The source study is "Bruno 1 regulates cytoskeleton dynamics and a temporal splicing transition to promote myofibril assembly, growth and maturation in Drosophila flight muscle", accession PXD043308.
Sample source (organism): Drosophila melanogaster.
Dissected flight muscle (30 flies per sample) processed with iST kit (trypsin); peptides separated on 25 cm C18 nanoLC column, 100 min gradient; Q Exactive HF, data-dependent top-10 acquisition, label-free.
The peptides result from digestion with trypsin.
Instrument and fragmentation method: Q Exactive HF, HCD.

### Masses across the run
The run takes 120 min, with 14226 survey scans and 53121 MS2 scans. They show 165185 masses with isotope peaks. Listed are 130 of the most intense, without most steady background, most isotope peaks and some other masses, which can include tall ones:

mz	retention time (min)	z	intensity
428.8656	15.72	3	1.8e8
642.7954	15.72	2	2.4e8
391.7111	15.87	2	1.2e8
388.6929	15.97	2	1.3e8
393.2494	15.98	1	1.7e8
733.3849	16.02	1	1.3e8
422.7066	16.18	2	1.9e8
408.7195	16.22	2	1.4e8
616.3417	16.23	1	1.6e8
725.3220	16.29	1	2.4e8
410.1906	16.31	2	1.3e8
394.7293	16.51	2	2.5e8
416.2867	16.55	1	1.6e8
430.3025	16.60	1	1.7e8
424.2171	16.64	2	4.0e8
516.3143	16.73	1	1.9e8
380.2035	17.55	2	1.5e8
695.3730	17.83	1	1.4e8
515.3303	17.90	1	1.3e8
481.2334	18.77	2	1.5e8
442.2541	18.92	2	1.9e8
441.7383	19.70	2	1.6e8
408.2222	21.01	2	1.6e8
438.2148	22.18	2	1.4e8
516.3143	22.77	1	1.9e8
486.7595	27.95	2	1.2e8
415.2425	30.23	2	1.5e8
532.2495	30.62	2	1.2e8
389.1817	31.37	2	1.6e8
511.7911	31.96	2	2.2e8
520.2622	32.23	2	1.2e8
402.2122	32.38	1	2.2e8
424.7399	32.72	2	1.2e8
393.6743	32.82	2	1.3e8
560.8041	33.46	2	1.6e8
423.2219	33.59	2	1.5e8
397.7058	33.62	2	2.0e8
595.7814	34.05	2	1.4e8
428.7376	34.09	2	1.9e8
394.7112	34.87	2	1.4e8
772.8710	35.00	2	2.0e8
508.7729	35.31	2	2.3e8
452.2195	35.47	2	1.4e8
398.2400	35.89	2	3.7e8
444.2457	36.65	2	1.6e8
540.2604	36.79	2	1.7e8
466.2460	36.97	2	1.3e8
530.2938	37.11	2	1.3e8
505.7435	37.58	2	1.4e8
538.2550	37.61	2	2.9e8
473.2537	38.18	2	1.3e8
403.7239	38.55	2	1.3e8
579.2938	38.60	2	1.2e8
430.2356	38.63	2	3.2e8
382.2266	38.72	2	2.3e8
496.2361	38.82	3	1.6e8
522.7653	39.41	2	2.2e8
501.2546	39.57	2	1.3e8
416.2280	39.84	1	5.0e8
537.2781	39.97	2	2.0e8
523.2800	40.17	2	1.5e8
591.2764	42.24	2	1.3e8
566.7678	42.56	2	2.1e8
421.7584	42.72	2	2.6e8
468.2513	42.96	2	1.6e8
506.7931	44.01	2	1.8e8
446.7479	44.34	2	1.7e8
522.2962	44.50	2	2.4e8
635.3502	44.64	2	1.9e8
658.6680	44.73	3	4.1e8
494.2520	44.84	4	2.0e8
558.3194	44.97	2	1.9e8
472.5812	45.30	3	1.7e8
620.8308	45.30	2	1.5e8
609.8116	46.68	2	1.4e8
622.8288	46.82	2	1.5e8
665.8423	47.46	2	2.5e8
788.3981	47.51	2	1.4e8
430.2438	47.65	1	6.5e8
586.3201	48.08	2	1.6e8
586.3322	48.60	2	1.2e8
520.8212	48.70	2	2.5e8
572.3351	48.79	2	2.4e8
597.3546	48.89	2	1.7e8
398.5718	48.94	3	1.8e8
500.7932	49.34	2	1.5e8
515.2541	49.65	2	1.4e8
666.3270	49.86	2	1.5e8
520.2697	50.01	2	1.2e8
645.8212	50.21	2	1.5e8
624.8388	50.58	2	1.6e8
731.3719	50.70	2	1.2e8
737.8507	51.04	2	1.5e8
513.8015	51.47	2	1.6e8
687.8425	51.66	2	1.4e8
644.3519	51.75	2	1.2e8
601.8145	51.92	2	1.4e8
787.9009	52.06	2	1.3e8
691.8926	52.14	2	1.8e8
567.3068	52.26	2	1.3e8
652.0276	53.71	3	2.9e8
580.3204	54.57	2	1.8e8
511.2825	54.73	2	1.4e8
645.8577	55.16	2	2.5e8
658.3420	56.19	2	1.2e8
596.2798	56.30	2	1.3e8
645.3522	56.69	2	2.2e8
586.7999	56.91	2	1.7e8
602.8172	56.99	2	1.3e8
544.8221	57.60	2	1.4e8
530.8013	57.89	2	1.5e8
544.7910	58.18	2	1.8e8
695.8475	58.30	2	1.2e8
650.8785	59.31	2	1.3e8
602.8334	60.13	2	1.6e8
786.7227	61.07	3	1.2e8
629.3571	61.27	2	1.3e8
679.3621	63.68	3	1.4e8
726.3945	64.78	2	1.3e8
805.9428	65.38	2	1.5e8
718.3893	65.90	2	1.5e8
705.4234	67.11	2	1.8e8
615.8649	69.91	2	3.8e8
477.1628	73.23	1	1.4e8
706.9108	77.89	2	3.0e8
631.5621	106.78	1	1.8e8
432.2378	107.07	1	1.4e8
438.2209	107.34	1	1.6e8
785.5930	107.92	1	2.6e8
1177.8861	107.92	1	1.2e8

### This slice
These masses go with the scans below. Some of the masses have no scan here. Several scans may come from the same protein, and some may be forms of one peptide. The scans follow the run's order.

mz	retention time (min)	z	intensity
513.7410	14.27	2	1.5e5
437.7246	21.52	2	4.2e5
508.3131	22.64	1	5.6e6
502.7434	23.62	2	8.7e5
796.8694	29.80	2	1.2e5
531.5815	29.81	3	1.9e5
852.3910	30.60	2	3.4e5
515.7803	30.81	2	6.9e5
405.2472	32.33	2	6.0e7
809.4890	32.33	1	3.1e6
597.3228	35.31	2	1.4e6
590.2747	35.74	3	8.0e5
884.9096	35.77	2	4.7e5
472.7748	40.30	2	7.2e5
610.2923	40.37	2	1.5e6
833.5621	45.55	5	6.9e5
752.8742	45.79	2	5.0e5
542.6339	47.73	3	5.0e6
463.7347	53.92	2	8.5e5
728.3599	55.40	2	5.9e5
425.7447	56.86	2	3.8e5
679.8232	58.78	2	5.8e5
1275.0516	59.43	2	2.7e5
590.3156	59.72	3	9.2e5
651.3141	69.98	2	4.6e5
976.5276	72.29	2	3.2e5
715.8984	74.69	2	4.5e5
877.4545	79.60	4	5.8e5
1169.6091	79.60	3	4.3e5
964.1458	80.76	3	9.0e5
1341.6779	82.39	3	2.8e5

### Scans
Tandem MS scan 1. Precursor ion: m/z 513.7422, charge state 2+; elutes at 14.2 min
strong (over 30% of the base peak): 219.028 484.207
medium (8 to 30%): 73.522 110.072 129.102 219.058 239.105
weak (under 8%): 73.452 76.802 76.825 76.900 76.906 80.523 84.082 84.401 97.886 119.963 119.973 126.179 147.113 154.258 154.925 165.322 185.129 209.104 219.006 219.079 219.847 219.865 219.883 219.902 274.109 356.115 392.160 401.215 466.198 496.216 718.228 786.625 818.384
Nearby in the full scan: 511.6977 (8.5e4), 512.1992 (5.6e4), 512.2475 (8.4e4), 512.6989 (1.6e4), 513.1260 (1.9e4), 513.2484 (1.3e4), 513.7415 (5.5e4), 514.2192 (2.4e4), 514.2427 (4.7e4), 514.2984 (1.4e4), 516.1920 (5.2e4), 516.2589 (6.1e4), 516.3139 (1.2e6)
Peak annotations: nothing assigned
Suggested sequence: unknown

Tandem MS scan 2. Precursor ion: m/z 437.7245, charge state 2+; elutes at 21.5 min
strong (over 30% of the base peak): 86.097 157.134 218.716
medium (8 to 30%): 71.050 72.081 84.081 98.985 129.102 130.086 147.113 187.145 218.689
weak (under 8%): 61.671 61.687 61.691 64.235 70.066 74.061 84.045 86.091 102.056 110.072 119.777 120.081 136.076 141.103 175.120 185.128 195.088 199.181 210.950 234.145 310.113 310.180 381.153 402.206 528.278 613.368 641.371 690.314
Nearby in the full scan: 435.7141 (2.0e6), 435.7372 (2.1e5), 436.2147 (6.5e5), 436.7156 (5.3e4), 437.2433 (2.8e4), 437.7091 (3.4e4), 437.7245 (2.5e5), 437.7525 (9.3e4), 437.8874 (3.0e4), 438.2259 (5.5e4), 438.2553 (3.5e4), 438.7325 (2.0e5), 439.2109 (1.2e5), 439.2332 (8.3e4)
Peak annotations:
y1: 147.113
y2: 310.180
y6: 690.314
y7++: 402.206
b2: 185.128
y1-H2O: 129.102
y1-NH3: 130.086
a2: 157.134
internal-GDH: 310.113
internal-GDHA: 381.153
imm. K-NH3: 84.081
imm. L/I: 86.097
imm. H: 110.072
imm. Y: 136.076
Suggested sequence: ALGDHAYK [50%]
From: Probable protein phosphatase CG10417 (CG10417, Q7K4Q5), if the peptide is right

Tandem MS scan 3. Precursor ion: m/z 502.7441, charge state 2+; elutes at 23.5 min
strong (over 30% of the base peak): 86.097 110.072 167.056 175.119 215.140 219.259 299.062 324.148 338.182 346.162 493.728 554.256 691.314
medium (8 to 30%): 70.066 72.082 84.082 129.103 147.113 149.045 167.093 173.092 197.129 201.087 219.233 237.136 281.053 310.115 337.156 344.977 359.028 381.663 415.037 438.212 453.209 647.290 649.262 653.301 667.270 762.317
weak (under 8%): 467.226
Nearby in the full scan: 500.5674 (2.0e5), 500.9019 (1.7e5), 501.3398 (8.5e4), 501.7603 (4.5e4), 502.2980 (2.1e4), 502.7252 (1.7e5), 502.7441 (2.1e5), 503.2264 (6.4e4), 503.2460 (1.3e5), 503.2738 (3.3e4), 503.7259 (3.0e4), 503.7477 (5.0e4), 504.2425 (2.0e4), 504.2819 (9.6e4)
Peak annotations:
y1: 175.119
y3: 467.226
y4: 554.256
y5: 691.314
y5++: 346.162
b2: 201.087
y5-H2O++: 337.156
a2: 173.092
internal-IHS: 338.182
imm. L/I: 86.097
imm. H: 110.072
Suggested sequence: EAIHSYER [98%]
From: RNA-binding protein 8A (tsu, Q9V535)

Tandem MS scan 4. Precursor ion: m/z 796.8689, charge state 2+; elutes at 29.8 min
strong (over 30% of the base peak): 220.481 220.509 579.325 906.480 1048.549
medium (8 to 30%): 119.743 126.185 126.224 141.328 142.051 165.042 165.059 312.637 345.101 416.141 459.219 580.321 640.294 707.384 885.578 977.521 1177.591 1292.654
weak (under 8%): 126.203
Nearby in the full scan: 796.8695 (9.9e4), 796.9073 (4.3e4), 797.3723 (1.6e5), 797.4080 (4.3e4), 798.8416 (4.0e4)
Peak annotations:
y5: 579.325
y6: 707.384
y8: 906.480
y9: 977.521
y10: 1048.549
y11: 1177.591
b3: 345.101
b4: 416.141
Suggested sequence: DDNAEAAAQQPPHTK [99%]
From: Sterile20-like kinase, isoform B (Slik, Q9W179)

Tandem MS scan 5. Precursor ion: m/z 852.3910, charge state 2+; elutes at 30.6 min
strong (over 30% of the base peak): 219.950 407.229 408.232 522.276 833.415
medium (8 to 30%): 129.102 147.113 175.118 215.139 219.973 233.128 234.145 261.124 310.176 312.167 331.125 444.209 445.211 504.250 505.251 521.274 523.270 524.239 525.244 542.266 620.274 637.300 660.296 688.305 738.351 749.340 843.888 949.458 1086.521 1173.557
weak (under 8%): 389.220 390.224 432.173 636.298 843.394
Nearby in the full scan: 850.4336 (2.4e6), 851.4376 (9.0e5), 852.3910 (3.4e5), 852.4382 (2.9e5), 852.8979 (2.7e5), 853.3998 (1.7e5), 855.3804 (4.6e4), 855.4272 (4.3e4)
Peak annotations:
y1: 147.113
y2: 234.145
y7: 749.340
y9: 949.458
y10: 1086.521
y11: 1173.557
b4: 432.173
y1-H2O: 129.102
prec-H2O++: 843.394
prec-NH3++: 843.888
Suggested sequence: TSENVSHSLNDQSASK [90%]
From: Probable protein phosphatase CG10417 (CG10417, Q7K4Q5)

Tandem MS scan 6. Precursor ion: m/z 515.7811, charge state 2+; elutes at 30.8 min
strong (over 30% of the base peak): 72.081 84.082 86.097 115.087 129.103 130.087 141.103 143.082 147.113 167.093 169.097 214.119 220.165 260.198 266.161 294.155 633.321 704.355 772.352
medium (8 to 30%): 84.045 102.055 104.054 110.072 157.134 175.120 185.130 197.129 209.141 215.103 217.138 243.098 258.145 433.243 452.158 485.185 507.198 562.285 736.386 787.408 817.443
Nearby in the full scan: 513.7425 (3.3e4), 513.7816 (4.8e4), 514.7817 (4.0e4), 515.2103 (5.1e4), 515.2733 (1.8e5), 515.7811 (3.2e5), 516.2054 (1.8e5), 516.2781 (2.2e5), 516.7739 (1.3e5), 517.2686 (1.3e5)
Peak annotations:
y1: 147.113
y4: 433.243
y5: 562.285
y6: 633.321
y7: 704.355
y8: 817.443
b2: 143.082
b3: 214.119
y1-H2O: 129.103
y1-NH3: 130.087
a2: 115.087
imm. E-H2O: 84.045
imm. K-NH3: 84.082
imm. L/I: 86.097
imm. E: 102.055
Suggested sequence: AAALAAEATNK [99%]
From: Probable protein phosphatase CG10417 (CG10417, Q7K4Q5)

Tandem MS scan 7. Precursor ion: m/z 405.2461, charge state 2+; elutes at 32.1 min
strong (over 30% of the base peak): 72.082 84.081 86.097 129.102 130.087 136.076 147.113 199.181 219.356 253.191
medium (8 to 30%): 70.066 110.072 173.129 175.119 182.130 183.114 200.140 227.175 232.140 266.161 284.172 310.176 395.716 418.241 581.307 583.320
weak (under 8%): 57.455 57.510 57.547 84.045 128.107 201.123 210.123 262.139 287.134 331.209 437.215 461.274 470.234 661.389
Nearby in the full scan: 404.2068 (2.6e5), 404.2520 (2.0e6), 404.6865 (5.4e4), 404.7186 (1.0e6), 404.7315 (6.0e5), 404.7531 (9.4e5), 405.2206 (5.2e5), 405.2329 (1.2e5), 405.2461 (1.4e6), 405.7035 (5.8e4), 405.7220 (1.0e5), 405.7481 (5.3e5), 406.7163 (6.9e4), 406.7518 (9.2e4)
Peak annotations:
y1: 147.113
y2: 284.172
y4: 470.234
y5: 583.320
b2: 227.175
y1-H2O: 129.102
y1-NH3: 130.087
y2-H2O: 266.161
a2: 199.181
internal-IADH: 437.215
imm. K-NH3: 84.081
imm. L/I: 86.097
imm. H: 110.072
Suggested sequence: LLIADHK [95%]
From: E3 UFM1-protein ligase 1 homolog (Ufl1, Q9VI55)

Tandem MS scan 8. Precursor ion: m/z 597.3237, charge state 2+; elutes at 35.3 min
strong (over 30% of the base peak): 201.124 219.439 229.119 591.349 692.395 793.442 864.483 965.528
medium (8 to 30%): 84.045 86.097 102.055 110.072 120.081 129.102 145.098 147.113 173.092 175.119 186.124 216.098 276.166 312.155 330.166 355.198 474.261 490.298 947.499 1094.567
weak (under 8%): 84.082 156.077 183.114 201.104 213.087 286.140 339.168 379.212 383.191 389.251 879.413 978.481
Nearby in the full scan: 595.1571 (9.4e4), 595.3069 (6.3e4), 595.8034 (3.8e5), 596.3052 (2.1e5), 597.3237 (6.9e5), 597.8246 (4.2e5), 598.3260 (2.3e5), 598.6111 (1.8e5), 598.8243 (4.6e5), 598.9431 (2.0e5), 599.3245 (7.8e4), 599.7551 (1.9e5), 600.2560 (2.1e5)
Peak annotations:
y1: 175.119
y2: 276.166
y3: 389.251
y4: 490.298
y5: 591.349
y6: 692.395
y7: 793.442
y8: 864.483
y9: 965.528
y10: 1094.567
b2: 229.119
b3: 330.166
y9-H2O++: 474.261
b3-H2O: 312.155
b4-H2O: 383.191
a2: 201.124
internal-TA-CO: 145.098
internal-TA: 173.092
imm. E-H2O: 84.045
imm. L/I: 86.097
imm. E: 102.055
Suggested sequence: VETATTTTITR [99%]
From: RH48101p (Dmel\CG17121, Q9VCR9)

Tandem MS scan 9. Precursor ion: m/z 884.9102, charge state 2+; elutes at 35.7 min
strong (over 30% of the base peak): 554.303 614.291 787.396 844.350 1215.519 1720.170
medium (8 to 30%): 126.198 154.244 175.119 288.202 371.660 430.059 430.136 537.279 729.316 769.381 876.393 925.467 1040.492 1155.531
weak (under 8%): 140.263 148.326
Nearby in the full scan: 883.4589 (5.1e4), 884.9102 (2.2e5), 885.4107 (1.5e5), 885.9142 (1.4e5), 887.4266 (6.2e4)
Peak annotations:
y1: 175.119
y5: 554.303
y8: 925.467
y9: 1040.492
y10: 1155.531
b5: 614.291
b6: 729.316
b7: 844.350
b10: 1215.519
y5-NH3: 537.279
prec-NH3++: 876.393
Suggested sequence: VRNEDDDELEPGPQR [90%]
From: RNA-binding protein 8A (tsu, Q9V535)

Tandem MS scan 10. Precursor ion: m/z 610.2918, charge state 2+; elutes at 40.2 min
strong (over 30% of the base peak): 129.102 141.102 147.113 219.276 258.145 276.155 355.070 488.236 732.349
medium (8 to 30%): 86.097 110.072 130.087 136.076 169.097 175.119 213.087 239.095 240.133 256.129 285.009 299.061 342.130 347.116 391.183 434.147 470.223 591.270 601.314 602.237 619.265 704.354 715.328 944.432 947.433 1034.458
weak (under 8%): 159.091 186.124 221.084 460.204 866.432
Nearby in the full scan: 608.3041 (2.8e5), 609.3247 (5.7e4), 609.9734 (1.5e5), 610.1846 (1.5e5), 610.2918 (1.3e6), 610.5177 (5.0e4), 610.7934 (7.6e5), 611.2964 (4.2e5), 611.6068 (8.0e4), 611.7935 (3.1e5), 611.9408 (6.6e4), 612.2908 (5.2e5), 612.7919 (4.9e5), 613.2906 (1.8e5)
Peak annotations: nothing assigned
Suggested sequence: unidentified

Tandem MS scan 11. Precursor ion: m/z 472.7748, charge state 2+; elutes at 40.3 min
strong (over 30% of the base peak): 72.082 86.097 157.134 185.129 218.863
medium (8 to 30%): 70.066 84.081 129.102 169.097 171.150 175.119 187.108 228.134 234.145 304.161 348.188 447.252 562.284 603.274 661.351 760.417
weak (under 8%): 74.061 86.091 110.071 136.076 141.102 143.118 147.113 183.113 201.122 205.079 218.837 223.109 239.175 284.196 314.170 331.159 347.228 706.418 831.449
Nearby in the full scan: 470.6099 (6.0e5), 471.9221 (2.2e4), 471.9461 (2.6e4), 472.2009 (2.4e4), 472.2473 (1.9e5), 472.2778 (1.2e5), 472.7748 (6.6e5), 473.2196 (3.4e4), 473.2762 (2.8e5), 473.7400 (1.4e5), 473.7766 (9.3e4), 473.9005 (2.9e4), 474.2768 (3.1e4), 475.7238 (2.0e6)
Peak annotations:
y1: 147.113
y2: 234.145
y3: 348.188
y4: 447.252
y5: 562.284
y6: 661.351
y7: 760.417
y8: 831.449
b2: 185.129
b3: 284.196
y1-H2O: 129.102
y3-NH3: 331.159
a2: 157.134
internal-VVD: 314.170
imm. V: 72.082
imm. K-NH3: 84.081
imm. L/I: 86.097
Suggested sequence: LAVVDVNSK [99%]
From: RH48101p (Dmel\CG17121, Q9VCR9)

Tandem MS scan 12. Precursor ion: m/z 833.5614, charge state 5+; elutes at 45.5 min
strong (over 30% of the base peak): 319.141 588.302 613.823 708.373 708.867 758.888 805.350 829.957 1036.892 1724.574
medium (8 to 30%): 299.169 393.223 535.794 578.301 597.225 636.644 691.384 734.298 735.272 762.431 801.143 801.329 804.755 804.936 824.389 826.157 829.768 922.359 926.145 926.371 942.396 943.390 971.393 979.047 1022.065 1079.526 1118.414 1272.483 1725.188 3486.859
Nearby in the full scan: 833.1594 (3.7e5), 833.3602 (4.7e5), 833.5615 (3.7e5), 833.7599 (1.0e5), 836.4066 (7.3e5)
Peak annotations: nothing assigned
Suggested sequence: no reliable match

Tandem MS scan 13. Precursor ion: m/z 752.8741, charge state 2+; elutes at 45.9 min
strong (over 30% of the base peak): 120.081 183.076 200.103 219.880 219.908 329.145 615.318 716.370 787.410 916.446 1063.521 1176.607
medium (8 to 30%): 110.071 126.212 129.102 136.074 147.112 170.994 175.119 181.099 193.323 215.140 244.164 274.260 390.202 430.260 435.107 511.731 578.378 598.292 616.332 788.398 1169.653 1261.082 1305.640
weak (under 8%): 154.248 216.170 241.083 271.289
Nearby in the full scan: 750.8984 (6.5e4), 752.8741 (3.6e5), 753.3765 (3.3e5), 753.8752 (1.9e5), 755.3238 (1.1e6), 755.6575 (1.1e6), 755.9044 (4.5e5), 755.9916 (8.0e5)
Peak annotations:
y1: 175.119
y3: 390.202
y5: 615.318
y6: 716.370
y7: 787.410
y8: 916.446
y9: 1063.521
y10: 1176.607
y11: 1305.640
b2: 200.103
b3: 329.145
y5-NH3: 598.292
b2-NH3: 183.076
imm. F: 120.081
Suggested sequence: AQELFEATPQTNR [99%]
From: E3 UFM1-protein ligase 1 homolog (Ufl1, Q9VI55)

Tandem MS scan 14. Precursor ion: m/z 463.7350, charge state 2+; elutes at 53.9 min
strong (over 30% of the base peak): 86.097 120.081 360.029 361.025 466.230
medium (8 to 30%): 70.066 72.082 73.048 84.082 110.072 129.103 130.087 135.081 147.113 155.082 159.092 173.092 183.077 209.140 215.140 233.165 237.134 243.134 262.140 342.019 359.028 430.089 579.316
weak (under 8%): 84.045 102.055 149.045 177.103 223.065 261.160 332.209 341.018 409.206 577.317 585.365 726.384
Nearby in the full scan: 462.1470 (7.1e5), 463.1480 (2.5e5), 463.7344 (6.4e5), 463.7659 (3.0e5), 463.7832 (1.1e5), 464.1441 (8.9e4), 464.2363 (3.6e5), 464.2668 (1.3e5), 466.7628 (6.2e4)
Peak annotations:
y1: 147.113
y2: 262.140
y3: 409.206
y4: 466.230
y5: 579.316
y6: 726.384
y1-H2O: 129.103
y1-NH3: 130.087
b2-H2O: 183.077
a1: 102.055
a2: 173.092
internal-FL-CO: 233.165
internal-FL: 261.160
imm. E-H2O: 84.045
imm. K-NH3: 84.082
imm. L/I: 86.097
imm. F: 120.081
Suggested sequence: EAFLGFDK [99%]
From: Probable protein phosphatase CG10417 (CG10417, Q7K4Q5)

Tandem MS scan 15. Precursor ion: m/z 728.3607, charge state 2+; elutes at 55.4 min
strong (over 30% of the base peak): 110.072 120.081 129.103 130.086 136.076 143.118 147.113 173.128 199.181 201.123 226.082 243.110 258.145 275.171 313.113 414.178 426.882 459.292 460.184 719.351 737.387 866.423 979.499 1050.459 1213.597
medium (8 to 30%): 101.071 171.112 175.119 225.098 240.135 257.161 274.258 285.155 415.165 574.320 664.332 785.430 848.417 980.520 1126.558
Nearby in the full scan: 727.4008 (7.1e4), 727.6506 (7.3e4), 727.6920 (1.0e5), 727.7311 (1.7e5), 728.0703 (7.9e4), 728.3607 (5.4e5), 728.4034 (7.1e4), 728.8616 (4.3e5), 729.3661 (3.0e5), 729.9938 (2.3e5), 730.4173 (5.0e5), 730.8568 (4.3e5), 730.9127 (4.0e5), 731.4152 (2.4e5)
Peak annotations:
y1: 147.113
y2: 275.171
y4: 459.292
y5: 574.320
y6: 737.387
y7: 866.423
y8: 979.499
y9: 1126.558
y10: 1213.597
y11++: 664.332
b2: 243.110
y1-H2O: 129.103
y1-NH3: 130.086
y2-H2O: 257.161
y2-NH3: 258.145
y7-H2O: 848.417
b2-H2O: 225.098
b2-NH3: 226.082
b3-NH3: 313.113
b4-NH3: 460.184
b9-H2O: 1050.459
a1: 101.071
prec-H2O++: 719.351
imm. F: 120.081
imm. Y: 136.076
Suggested sequence: QNSFLEYDAIQK [99%]
From: E3 UFM1-protein ligase 1 homolog (Ufl1, Q9VI55)

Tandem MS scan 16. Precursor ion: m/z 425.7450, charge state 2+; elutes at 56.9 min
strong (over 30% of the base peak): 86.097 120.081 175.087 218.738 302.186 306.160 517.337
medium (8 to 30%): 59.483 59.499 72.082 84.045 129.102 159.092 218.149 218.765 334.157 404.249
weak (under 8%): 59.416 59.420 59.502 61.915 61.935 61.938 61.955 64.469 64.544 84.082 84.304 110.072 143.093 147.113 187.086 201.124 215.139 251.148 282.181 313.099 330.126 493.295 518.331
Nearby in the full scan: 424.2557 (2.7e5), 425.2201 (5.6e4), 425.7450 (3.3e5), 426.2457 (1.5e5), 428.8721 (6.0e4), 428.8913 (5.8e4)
Peak annotations:
y1: 147.113
y2: 218.149
y4: 404.249
y5: 517.337
b2: 334.157
y1-H2O: 129.102
y2-NH3: 201.124
a2: 306.160
imm. V: 72.082
imm. K-NH3: 84.082
imm. L/I: 86.097
imm. F: 120.081
imm. W: 159.092
Suggested sequence: FWLSVAK [90%]
From: Uncharacterized protein, isoform C (Rer1, A0A140SRF8)

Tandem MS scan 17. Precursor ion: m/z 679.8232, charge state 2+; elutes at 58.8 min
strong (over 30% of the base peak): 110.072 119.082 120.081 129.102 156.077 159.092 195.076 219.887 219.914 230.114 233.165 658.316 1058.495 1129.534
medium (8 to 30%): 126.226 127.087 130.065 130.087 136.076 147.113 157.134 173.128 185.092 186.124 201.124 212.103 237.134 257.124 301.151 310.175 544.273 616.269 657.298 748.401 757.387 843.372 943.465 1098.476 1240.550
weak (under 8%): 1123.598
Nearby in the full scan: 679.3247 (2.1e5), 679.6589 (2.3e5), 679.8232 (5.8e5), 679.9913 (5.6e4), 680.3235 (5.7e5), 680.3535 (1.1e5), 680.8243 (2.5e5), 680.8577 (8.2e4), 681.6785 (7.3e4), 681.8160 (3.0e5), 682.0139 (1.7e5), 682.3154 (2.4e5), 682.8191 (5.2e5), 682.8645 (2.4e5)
Peak annotations:
y1: 147.113
y2: 310.175
y4: 544.273
y5: 658.316
y6: 757.387
y7: 943.465
y8: 1058.495
y9: 1129.534
b2: 230.114
b3: 301.151
y1-H2O: 129.102
y1-NH3: 130.087
y10-NH3: 1240.550
b2-H2O: 212.103
imm. F: 120.081
imm. Y: 136.076
imm. W: 159.092
Suggested sequence: TQADWVNSFYK [99%]
From: E3 UFM1-protein ligase 1 homolog (Ufl1, Q9VI55)

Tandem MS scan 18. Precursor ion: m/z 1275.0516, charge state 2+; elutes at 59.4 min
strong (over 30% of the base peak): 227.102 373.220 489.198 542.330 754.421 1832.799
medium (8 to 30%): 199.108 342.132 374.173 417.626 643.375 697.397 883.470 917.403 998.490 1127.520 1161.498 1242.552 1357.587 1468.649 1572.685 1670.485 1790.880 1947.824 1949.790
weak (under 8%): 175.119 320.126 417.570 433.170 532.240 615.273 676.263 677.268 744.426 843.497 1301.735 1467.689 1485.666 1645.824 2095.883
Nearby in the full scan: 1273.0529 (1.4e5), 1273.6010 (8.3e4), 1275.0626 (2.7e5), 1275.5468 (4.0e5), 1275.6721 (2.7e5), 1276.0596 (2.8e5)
Peak annotations:
y1: 175.119
y3: 373.220
y6: 697.397
y7: 754.421
y8: 883.470
y9: 998.490
y10: 1127.520
y11: 1242.552
y12: 1357.587
y13: 1485.666
y14: 1572.685
y16: 1832.799
y17: 1947.824
b17: 1949.790
internal-PT: 199.108
internal-PE: 227.102
internal-DPE: 342.132
internal-PEF: 374.173
internal-DPEF: 489.198
Suggested sequence: IDPEFDPYSQDDEDEGPNLPTR [99%]
From: Uncharacterized protein, isoform C (Rer1, A0A140SRF8)

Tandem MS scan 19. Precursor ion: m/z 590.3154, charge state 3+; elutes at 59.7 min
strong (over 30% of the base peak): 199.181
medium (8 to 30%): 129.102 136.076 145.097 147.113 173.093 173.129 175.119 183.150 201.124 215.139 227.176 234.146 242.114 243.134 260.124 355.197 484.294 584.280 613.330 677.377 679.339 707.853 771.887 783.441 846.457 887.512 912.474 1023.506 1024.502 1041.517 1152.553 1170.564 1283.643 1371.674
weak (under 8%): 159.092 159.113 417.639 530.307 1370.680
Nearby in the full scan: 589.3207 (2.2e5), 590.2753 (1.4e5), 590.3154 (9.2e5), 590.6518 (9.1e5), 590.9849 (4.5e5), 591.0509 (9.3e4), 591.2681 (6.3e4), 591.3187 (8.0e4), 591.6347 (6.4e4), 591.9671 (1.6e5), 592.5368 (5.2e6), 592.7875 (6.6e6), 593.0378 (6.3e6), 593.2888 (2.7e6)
Peak annotations:
y1: 147.113
y2: 234.146
y4: 484.294
y5: 613.330
y7: 783.441
y8: 912.474
y9: 1041.517
y10: 1170.564
y11: 1283.643
y12: 1370.680
y14++: 771.887
b2: 227.176
y1-H2O: 129.102
y6-NH3++: 355.197
y9-H2O: 1023.506
y9-NH3: 1024.502
y10-H2O: 1152.553
a2: 199.181
internal-TA-CO: 145.097
internal-TA: 173.093
internal-SL-CO: 173.129
internal-SL: 201.124
internal-IT: 215.139
internal-TAS-H2O: 242.114
internal-LE: 243.134
internal-TAS: 260.124
Suggested sequence: LITASLEEEGLEHLSK [99%]
From: E3 UFM1-protein ligase 1 homolog (Ufl1, Q9VI55)

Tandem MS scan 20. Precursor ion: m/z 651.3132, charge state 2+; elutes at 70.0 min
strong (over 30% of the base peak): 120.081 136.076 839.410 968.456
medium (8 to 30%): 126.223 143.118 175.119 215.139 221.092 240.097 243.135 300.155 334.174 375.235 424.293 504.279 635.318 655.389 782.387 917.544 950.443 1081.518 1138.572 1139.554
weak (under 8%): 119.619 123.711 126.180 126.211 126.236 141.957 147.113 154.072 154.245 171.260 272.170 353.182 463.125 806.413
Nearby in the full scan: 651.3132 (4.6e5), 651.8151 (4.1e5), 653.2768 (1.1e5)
Peak annotations:
y1: 175.119
y3: 375.235
y4: 504.279
y5: 635.318
y6: 782.387
y7: 839.410
y8: 968.456
b2: 221.092
b3: 334.174
y8-H2O: 950.443
internal-IE-CO: 215.139
internal-IE: 243.135
internal-GIE: 300.155
imm. F: 120.081
imm. Y: 136.076
Suggested sequence: YGIEGFMESLR [99%]
From: RH48101p (Dmel\CG17121, Q9VCR9)

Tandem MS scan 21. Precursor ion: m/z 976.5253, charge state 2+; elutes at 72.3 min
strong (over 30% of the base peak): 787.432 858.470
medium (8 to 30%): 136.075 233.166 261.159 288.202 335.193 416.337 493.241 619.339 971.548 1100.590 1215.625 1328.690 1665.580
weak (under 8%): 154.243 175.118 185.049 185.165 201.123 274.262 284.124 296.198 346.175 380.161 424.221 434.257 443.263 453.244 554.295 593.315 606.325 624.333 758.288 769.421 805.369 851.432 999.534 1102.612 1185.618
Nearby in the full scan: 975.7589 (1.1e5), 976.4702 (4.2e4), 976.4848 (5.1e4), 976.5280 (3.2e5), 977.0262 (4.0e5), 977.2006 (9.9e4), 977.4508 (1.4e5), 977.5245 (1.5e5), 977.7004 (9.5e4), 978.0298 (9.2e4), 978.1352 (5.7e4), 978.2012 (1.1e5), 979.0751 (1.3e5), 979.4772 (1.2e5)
Peak annotations:
y3: 335.193
y4: 434.257
y6: 619.339
y8: 787.432
y9: 858.470
y10: 971.548
y11: 1100.590
y12: 1215.625
y13: 1328.690
b2: 261.159
b3: 424.221
b5: 624.333
y8-H2O: 769.421
b4-H2O: 493.241
b5-H2O: 606.325
a2: 233.166
internal-SL: 201.123
internal-PAGQV: 453.244
internal-PAGQVT: 554.295
imm. Y: 136.075
Suggested sequence: IFYSLLDEIAPAGQVTSK [99%]
From: E3 UFM1-protein ligase 1 homolog (Ufl1, Q9VI55)

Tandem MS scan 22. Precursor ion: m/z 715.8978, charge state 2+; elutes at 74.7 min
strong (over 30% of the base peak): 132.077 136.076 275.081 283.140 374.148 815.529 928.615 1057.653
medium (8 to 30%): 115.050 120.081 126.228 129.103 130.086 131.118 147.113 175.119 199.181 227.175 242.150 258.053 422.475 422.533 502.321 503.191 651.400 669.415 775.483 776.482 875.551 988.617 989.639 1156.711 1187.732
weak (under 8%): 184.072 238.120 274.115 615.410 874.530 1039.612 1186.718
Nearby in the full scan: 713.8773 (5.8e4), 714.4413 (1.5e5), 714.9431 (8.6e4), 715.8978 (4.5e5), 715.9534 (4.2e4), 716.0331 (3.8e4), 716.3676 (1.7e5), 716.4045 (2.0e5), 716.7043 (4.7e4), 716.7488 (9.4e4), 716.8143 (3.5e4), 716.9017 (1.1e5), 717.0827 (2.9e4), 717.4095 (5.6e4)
Peak annotations:
y1: 147.113
y4: 502.321
y5: 615.410
y7: 815.529
y8: 928.615
y9: 1057.653
y10: 1156.711
b2: 275.081
b3: 374.148
b4: 503.191
y1-H2O: 129.103
y1-NH3: 130.086
b2-NH3: 258.053
internal-LL-CO: 199.181
internal-LL: 227.175
Suggested sequence: NC[Carbamidomethyl]VEIVTLLLEK [99%]
From: E3 UFM1-protein ligase 1 homolog (Ufl1, Q9VI55)

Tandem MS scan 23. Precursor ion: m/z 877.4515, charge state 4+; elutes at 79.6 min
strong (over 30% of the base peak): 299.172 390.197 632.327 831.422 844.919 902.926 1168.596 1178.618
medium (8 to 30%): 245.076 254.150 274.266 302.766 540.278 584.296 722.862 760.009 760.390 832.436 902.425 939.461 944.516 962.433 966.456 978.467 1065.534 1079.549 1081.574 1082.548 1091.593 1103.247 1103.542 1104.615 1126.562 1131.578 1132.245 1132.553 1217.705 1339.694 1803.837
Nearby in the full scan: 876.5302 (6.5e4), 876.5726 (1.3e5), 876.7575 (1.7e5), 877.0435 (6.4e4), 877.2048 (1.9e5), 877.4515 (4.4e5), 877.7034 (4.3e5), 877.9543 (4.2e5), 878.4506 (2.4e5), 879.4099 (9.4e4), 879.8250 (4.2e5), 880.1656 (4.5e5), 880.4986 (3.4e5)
Peak annotations:
y3: 390.197
y5: 632.327
y6: 760.390
y7: 831.422
y8: 944.516
y9: 1081.574
y10: 1168.596
y12++: 722.862
y14++: 844.919
y15: 1803.837
y15++: 902.425
y30+++: 1131.578
b9: 966.456
b10: 1079.549
b10++: 540.278
b11: 1178.618
b3-H2O: 254.150
internal-DE: 245.076
internal-LGQ: 299.172
y15++ 13C: 902.926
Suggested sequence: ISAENQSVHLVLGQLIDEDYISHIAQEINEK as its M+1 isotope [85%]
From: E3 UFM1-protein ligase 1 homolog (Ufl1, Q9VI55)

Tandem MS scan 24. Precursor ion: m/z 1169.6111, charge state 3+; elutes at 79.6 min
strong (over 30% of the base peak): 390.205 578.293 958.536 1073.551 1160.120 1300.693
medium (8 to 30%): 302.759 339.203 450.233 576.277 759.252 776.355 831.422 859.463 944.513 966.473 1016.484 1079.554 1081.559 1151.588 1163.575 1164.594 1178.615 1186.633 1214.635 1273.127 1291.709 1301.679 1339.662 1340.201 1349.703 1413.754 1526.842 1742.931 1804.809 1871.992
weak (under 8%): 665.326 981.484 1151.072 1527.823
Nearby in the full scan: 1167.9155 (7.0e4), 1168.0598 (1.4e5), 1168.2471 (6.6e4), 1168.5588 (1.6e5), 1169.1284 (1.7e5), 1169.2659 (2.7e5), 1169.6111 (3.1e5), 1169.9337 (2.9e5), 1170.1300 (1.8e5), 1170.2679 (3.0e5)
Peak annotations:
y3: 390.205
y7: 831.422
y8: 944.513
y9: 1081.559
y20++: 1164.594
b9: 966.473
b10: 1079.554
b11: 1178.615
b12: 1291.709
y10-NH3: 1151.588
y10-NH3++: 576.277
b23-NH3++: 1273.127
prec-NH3+++: 1163.575
Suggested sequence: ISAENQSVHLVLGQLIDEDYISHIAQEINEK as its M+1 isotope [90%]
From: E3 UFM1-protein ligase 1 homolog (Ufl1, Q9VI55)

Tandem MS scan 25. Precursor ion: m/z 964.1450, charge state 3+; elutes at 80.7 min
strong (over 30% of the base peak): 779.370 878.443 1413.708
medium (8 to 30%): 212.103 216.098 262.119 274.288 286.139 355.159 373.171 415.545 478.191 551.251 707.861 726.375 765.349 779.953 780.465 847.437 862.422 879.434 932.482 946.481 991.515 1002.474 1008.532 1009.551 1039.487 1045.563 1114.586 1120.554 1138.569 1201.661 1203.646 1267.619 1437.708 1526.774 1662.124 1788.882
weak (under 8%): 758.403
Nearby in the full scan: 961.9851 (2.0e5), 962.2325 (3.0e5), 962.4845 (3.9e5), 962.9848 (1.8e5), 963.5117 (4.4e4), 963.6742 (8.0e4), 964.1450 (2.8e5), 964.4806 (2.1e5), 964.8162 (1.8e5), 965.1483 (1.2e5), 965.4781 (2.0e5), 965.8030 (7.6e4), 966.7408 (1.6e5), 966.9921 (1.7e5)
Peak annotations:
y6: 726.375
y9: 1114.586
y12: 1413.708
y13: 1526.774
y15: 1788.882
y17++: 1002.474
b3: 286.139
b4: 373.171
b4-H2O: 355.159
internal-SQFD: 478.191
Suggested sequence: GEVSISELASQFDLPSDFLQHDVVEK as its M+1 isotope [90%]
From: E3 UFM1-protein ligase 1 homolog (Ufl1, Q9VI55)

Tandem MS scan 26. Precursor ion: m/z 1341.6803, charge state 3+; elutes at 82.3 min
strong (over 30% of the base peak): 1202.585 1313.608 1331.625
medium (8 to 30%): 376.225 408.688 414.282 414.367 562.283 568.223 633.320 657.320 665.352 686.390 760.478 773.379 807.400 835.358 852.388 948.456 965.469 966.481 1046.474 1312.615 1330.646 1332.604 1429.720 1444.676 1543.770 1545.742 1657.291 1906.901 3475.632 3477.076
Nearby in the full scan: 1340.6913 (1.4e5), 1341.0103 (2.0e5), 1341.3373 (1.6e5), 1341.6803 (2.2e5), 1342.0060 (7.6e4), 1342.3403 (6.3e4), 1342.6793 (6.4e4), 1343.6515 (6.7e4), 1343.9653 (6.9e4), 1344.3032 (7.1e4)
Peak annotations:
y5: 562.283
y6: 633.320
y11: 1202.585
y12: 1330.646
y13: 1429.720
b9: 1046.474
b12: 1331.625
b13: 1444.676
b14: 1543.770
y12-H2O: 1312.615
y12-NH3++: 657.320
b12-H2O: 1313.608
internal-VYL: 376.225
internal-PYLAQL: 686.390
Suggested sequence: HSNPSNFVYLDGIVFSQPYLAQLVQPC[Carbamidomethyl]QALAESQAK as its M+3 isotope [80%]; or HSNPSNFVYLDGIVFSQ[Deamidated]PYLAQLVQPC[Carbamidomethyl]QALAESQAK as its M+2 isotope [10%]
Either deamidation, or the instrument picked a heavier isotope.
From: E3 UFM1-protein ligase 1 homolog (Ufl1, Q9VI55)

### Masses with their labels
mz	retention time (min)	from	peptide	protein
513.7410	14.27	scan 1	unknown	-
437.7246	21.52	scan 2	ALGDHAYK (uncertain)	CG10417, if the peptide is right
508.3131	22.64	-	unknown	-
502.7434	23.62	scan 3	EAIHSYER	tsu
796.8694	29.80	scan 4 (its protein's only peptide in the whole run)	DDNAEAAAQQPPHTK	Slik (rests on one peptide)
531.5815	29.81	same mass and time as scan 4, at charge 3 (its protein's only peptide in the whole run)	DDNAEAAAQQPPHTK	Slik (rests on one peptide)
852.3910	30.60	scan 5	TSENVSHSLNDQSASK	CG10417
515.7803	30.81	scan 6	AAALAAEATNK	CG10417
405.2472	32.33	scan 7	LLIADHK	Ufl1
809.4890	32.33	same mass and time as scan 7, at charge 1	LLIADHK	Ufl1
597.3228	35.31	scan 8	VETATTTTITR	RH48101p (Q9VCR9)
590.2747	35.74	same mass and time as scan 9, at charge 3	VRNEDDDELEPGPQR	tsu
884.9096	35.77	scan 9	VRNEDDDELEPGPQR	tsu
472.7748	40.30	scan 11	LAVVDVNSK	RH48101p (Q9VCR9)
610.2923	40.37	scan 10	unknown	-
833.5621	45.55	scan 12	unknown	-
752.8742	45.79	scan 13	AQELFEATPQTNR	Ufl1
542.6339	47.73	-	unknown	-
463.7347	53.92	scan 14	EAFLGFDK	CG10417
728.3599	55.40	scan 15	QNSFLEYDAIQK	Ufl1
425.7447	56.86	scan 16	FWLSVAK	Rer1
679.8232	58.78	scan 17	TQADWVNSFYK	Ufl1
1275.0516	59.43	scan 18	IDPEFDPYSQDDEDEGPNLPTR	Rer1
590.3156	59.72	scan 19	LITASLEEEGLEHLSK	Ufl1
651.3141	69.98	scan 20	YGIEGFMESLR	RH48101p (Q9VCR9)
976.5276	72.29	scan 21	IFYSLLDEIAPAGQVTSK	Ufl1
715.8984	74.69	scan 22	NC[Carbamidomethyl]VEIVTLLLEK	Ufl1
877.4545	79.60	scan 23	ISAENQSVHLVLGQLIDEDYISHIAQEINEK as its M+1 isotope	Ufl1
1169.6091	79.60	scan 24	ISAENQSVHLVLGQLIDEDYISHIAQEINEK as its M+1 isotope	Ufl1
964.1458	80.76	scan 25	GEVSISELASQFDLPSDFLQHDVVEK as its M+1 isotope	Ufl1
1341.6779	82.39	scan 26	HSNPSNFVYLDGIVFSQPYLAQLVQPC[Carbamidomethyl]QALAESQAK as its M+3 isotope (uncertain)	Ufl1

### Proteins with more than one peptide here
- Scans 3 and 9: 2 peptides of RNA-binding protein 8A (tsu, Q9V535). These scans cover residues 46-68 of its 165 residues.
- Scans 5, 6 and 14: 3 peptides of Probable protein phosphatase CG10417 (CG10417, Q7K4Q5). These scans cover residues 93-100, 183-193 and 587-602 of its 662 residues. Scan 2 may belong here too.
- Scans 7, 13, 15, 17, 19, 21, 22, 23, 24, 25 and 26: 10 peptides of E3 UFM1-protein ligase 1 homolog (Ufl1, Q9VI55). These scans cover residues 31-42, 100-130, 135-160, 217-234, 248-270, 347-382, 494-509, 527-539 and 667-673 of its 782 residues.
- Scans 8, 11 and 20: 3 peptides of RH48101p (Dmel\CG17121, Q9VCR9). These scans cover residues 2-12, 119-127 and 247-257 of its 361 residues.
- Scans 16 and 18: 2 peptides of Uncharacterized protein, isoform C (Rer1, A0A140SRF8). These scans cover residues 83-104 and 121-127 of its 265 residues.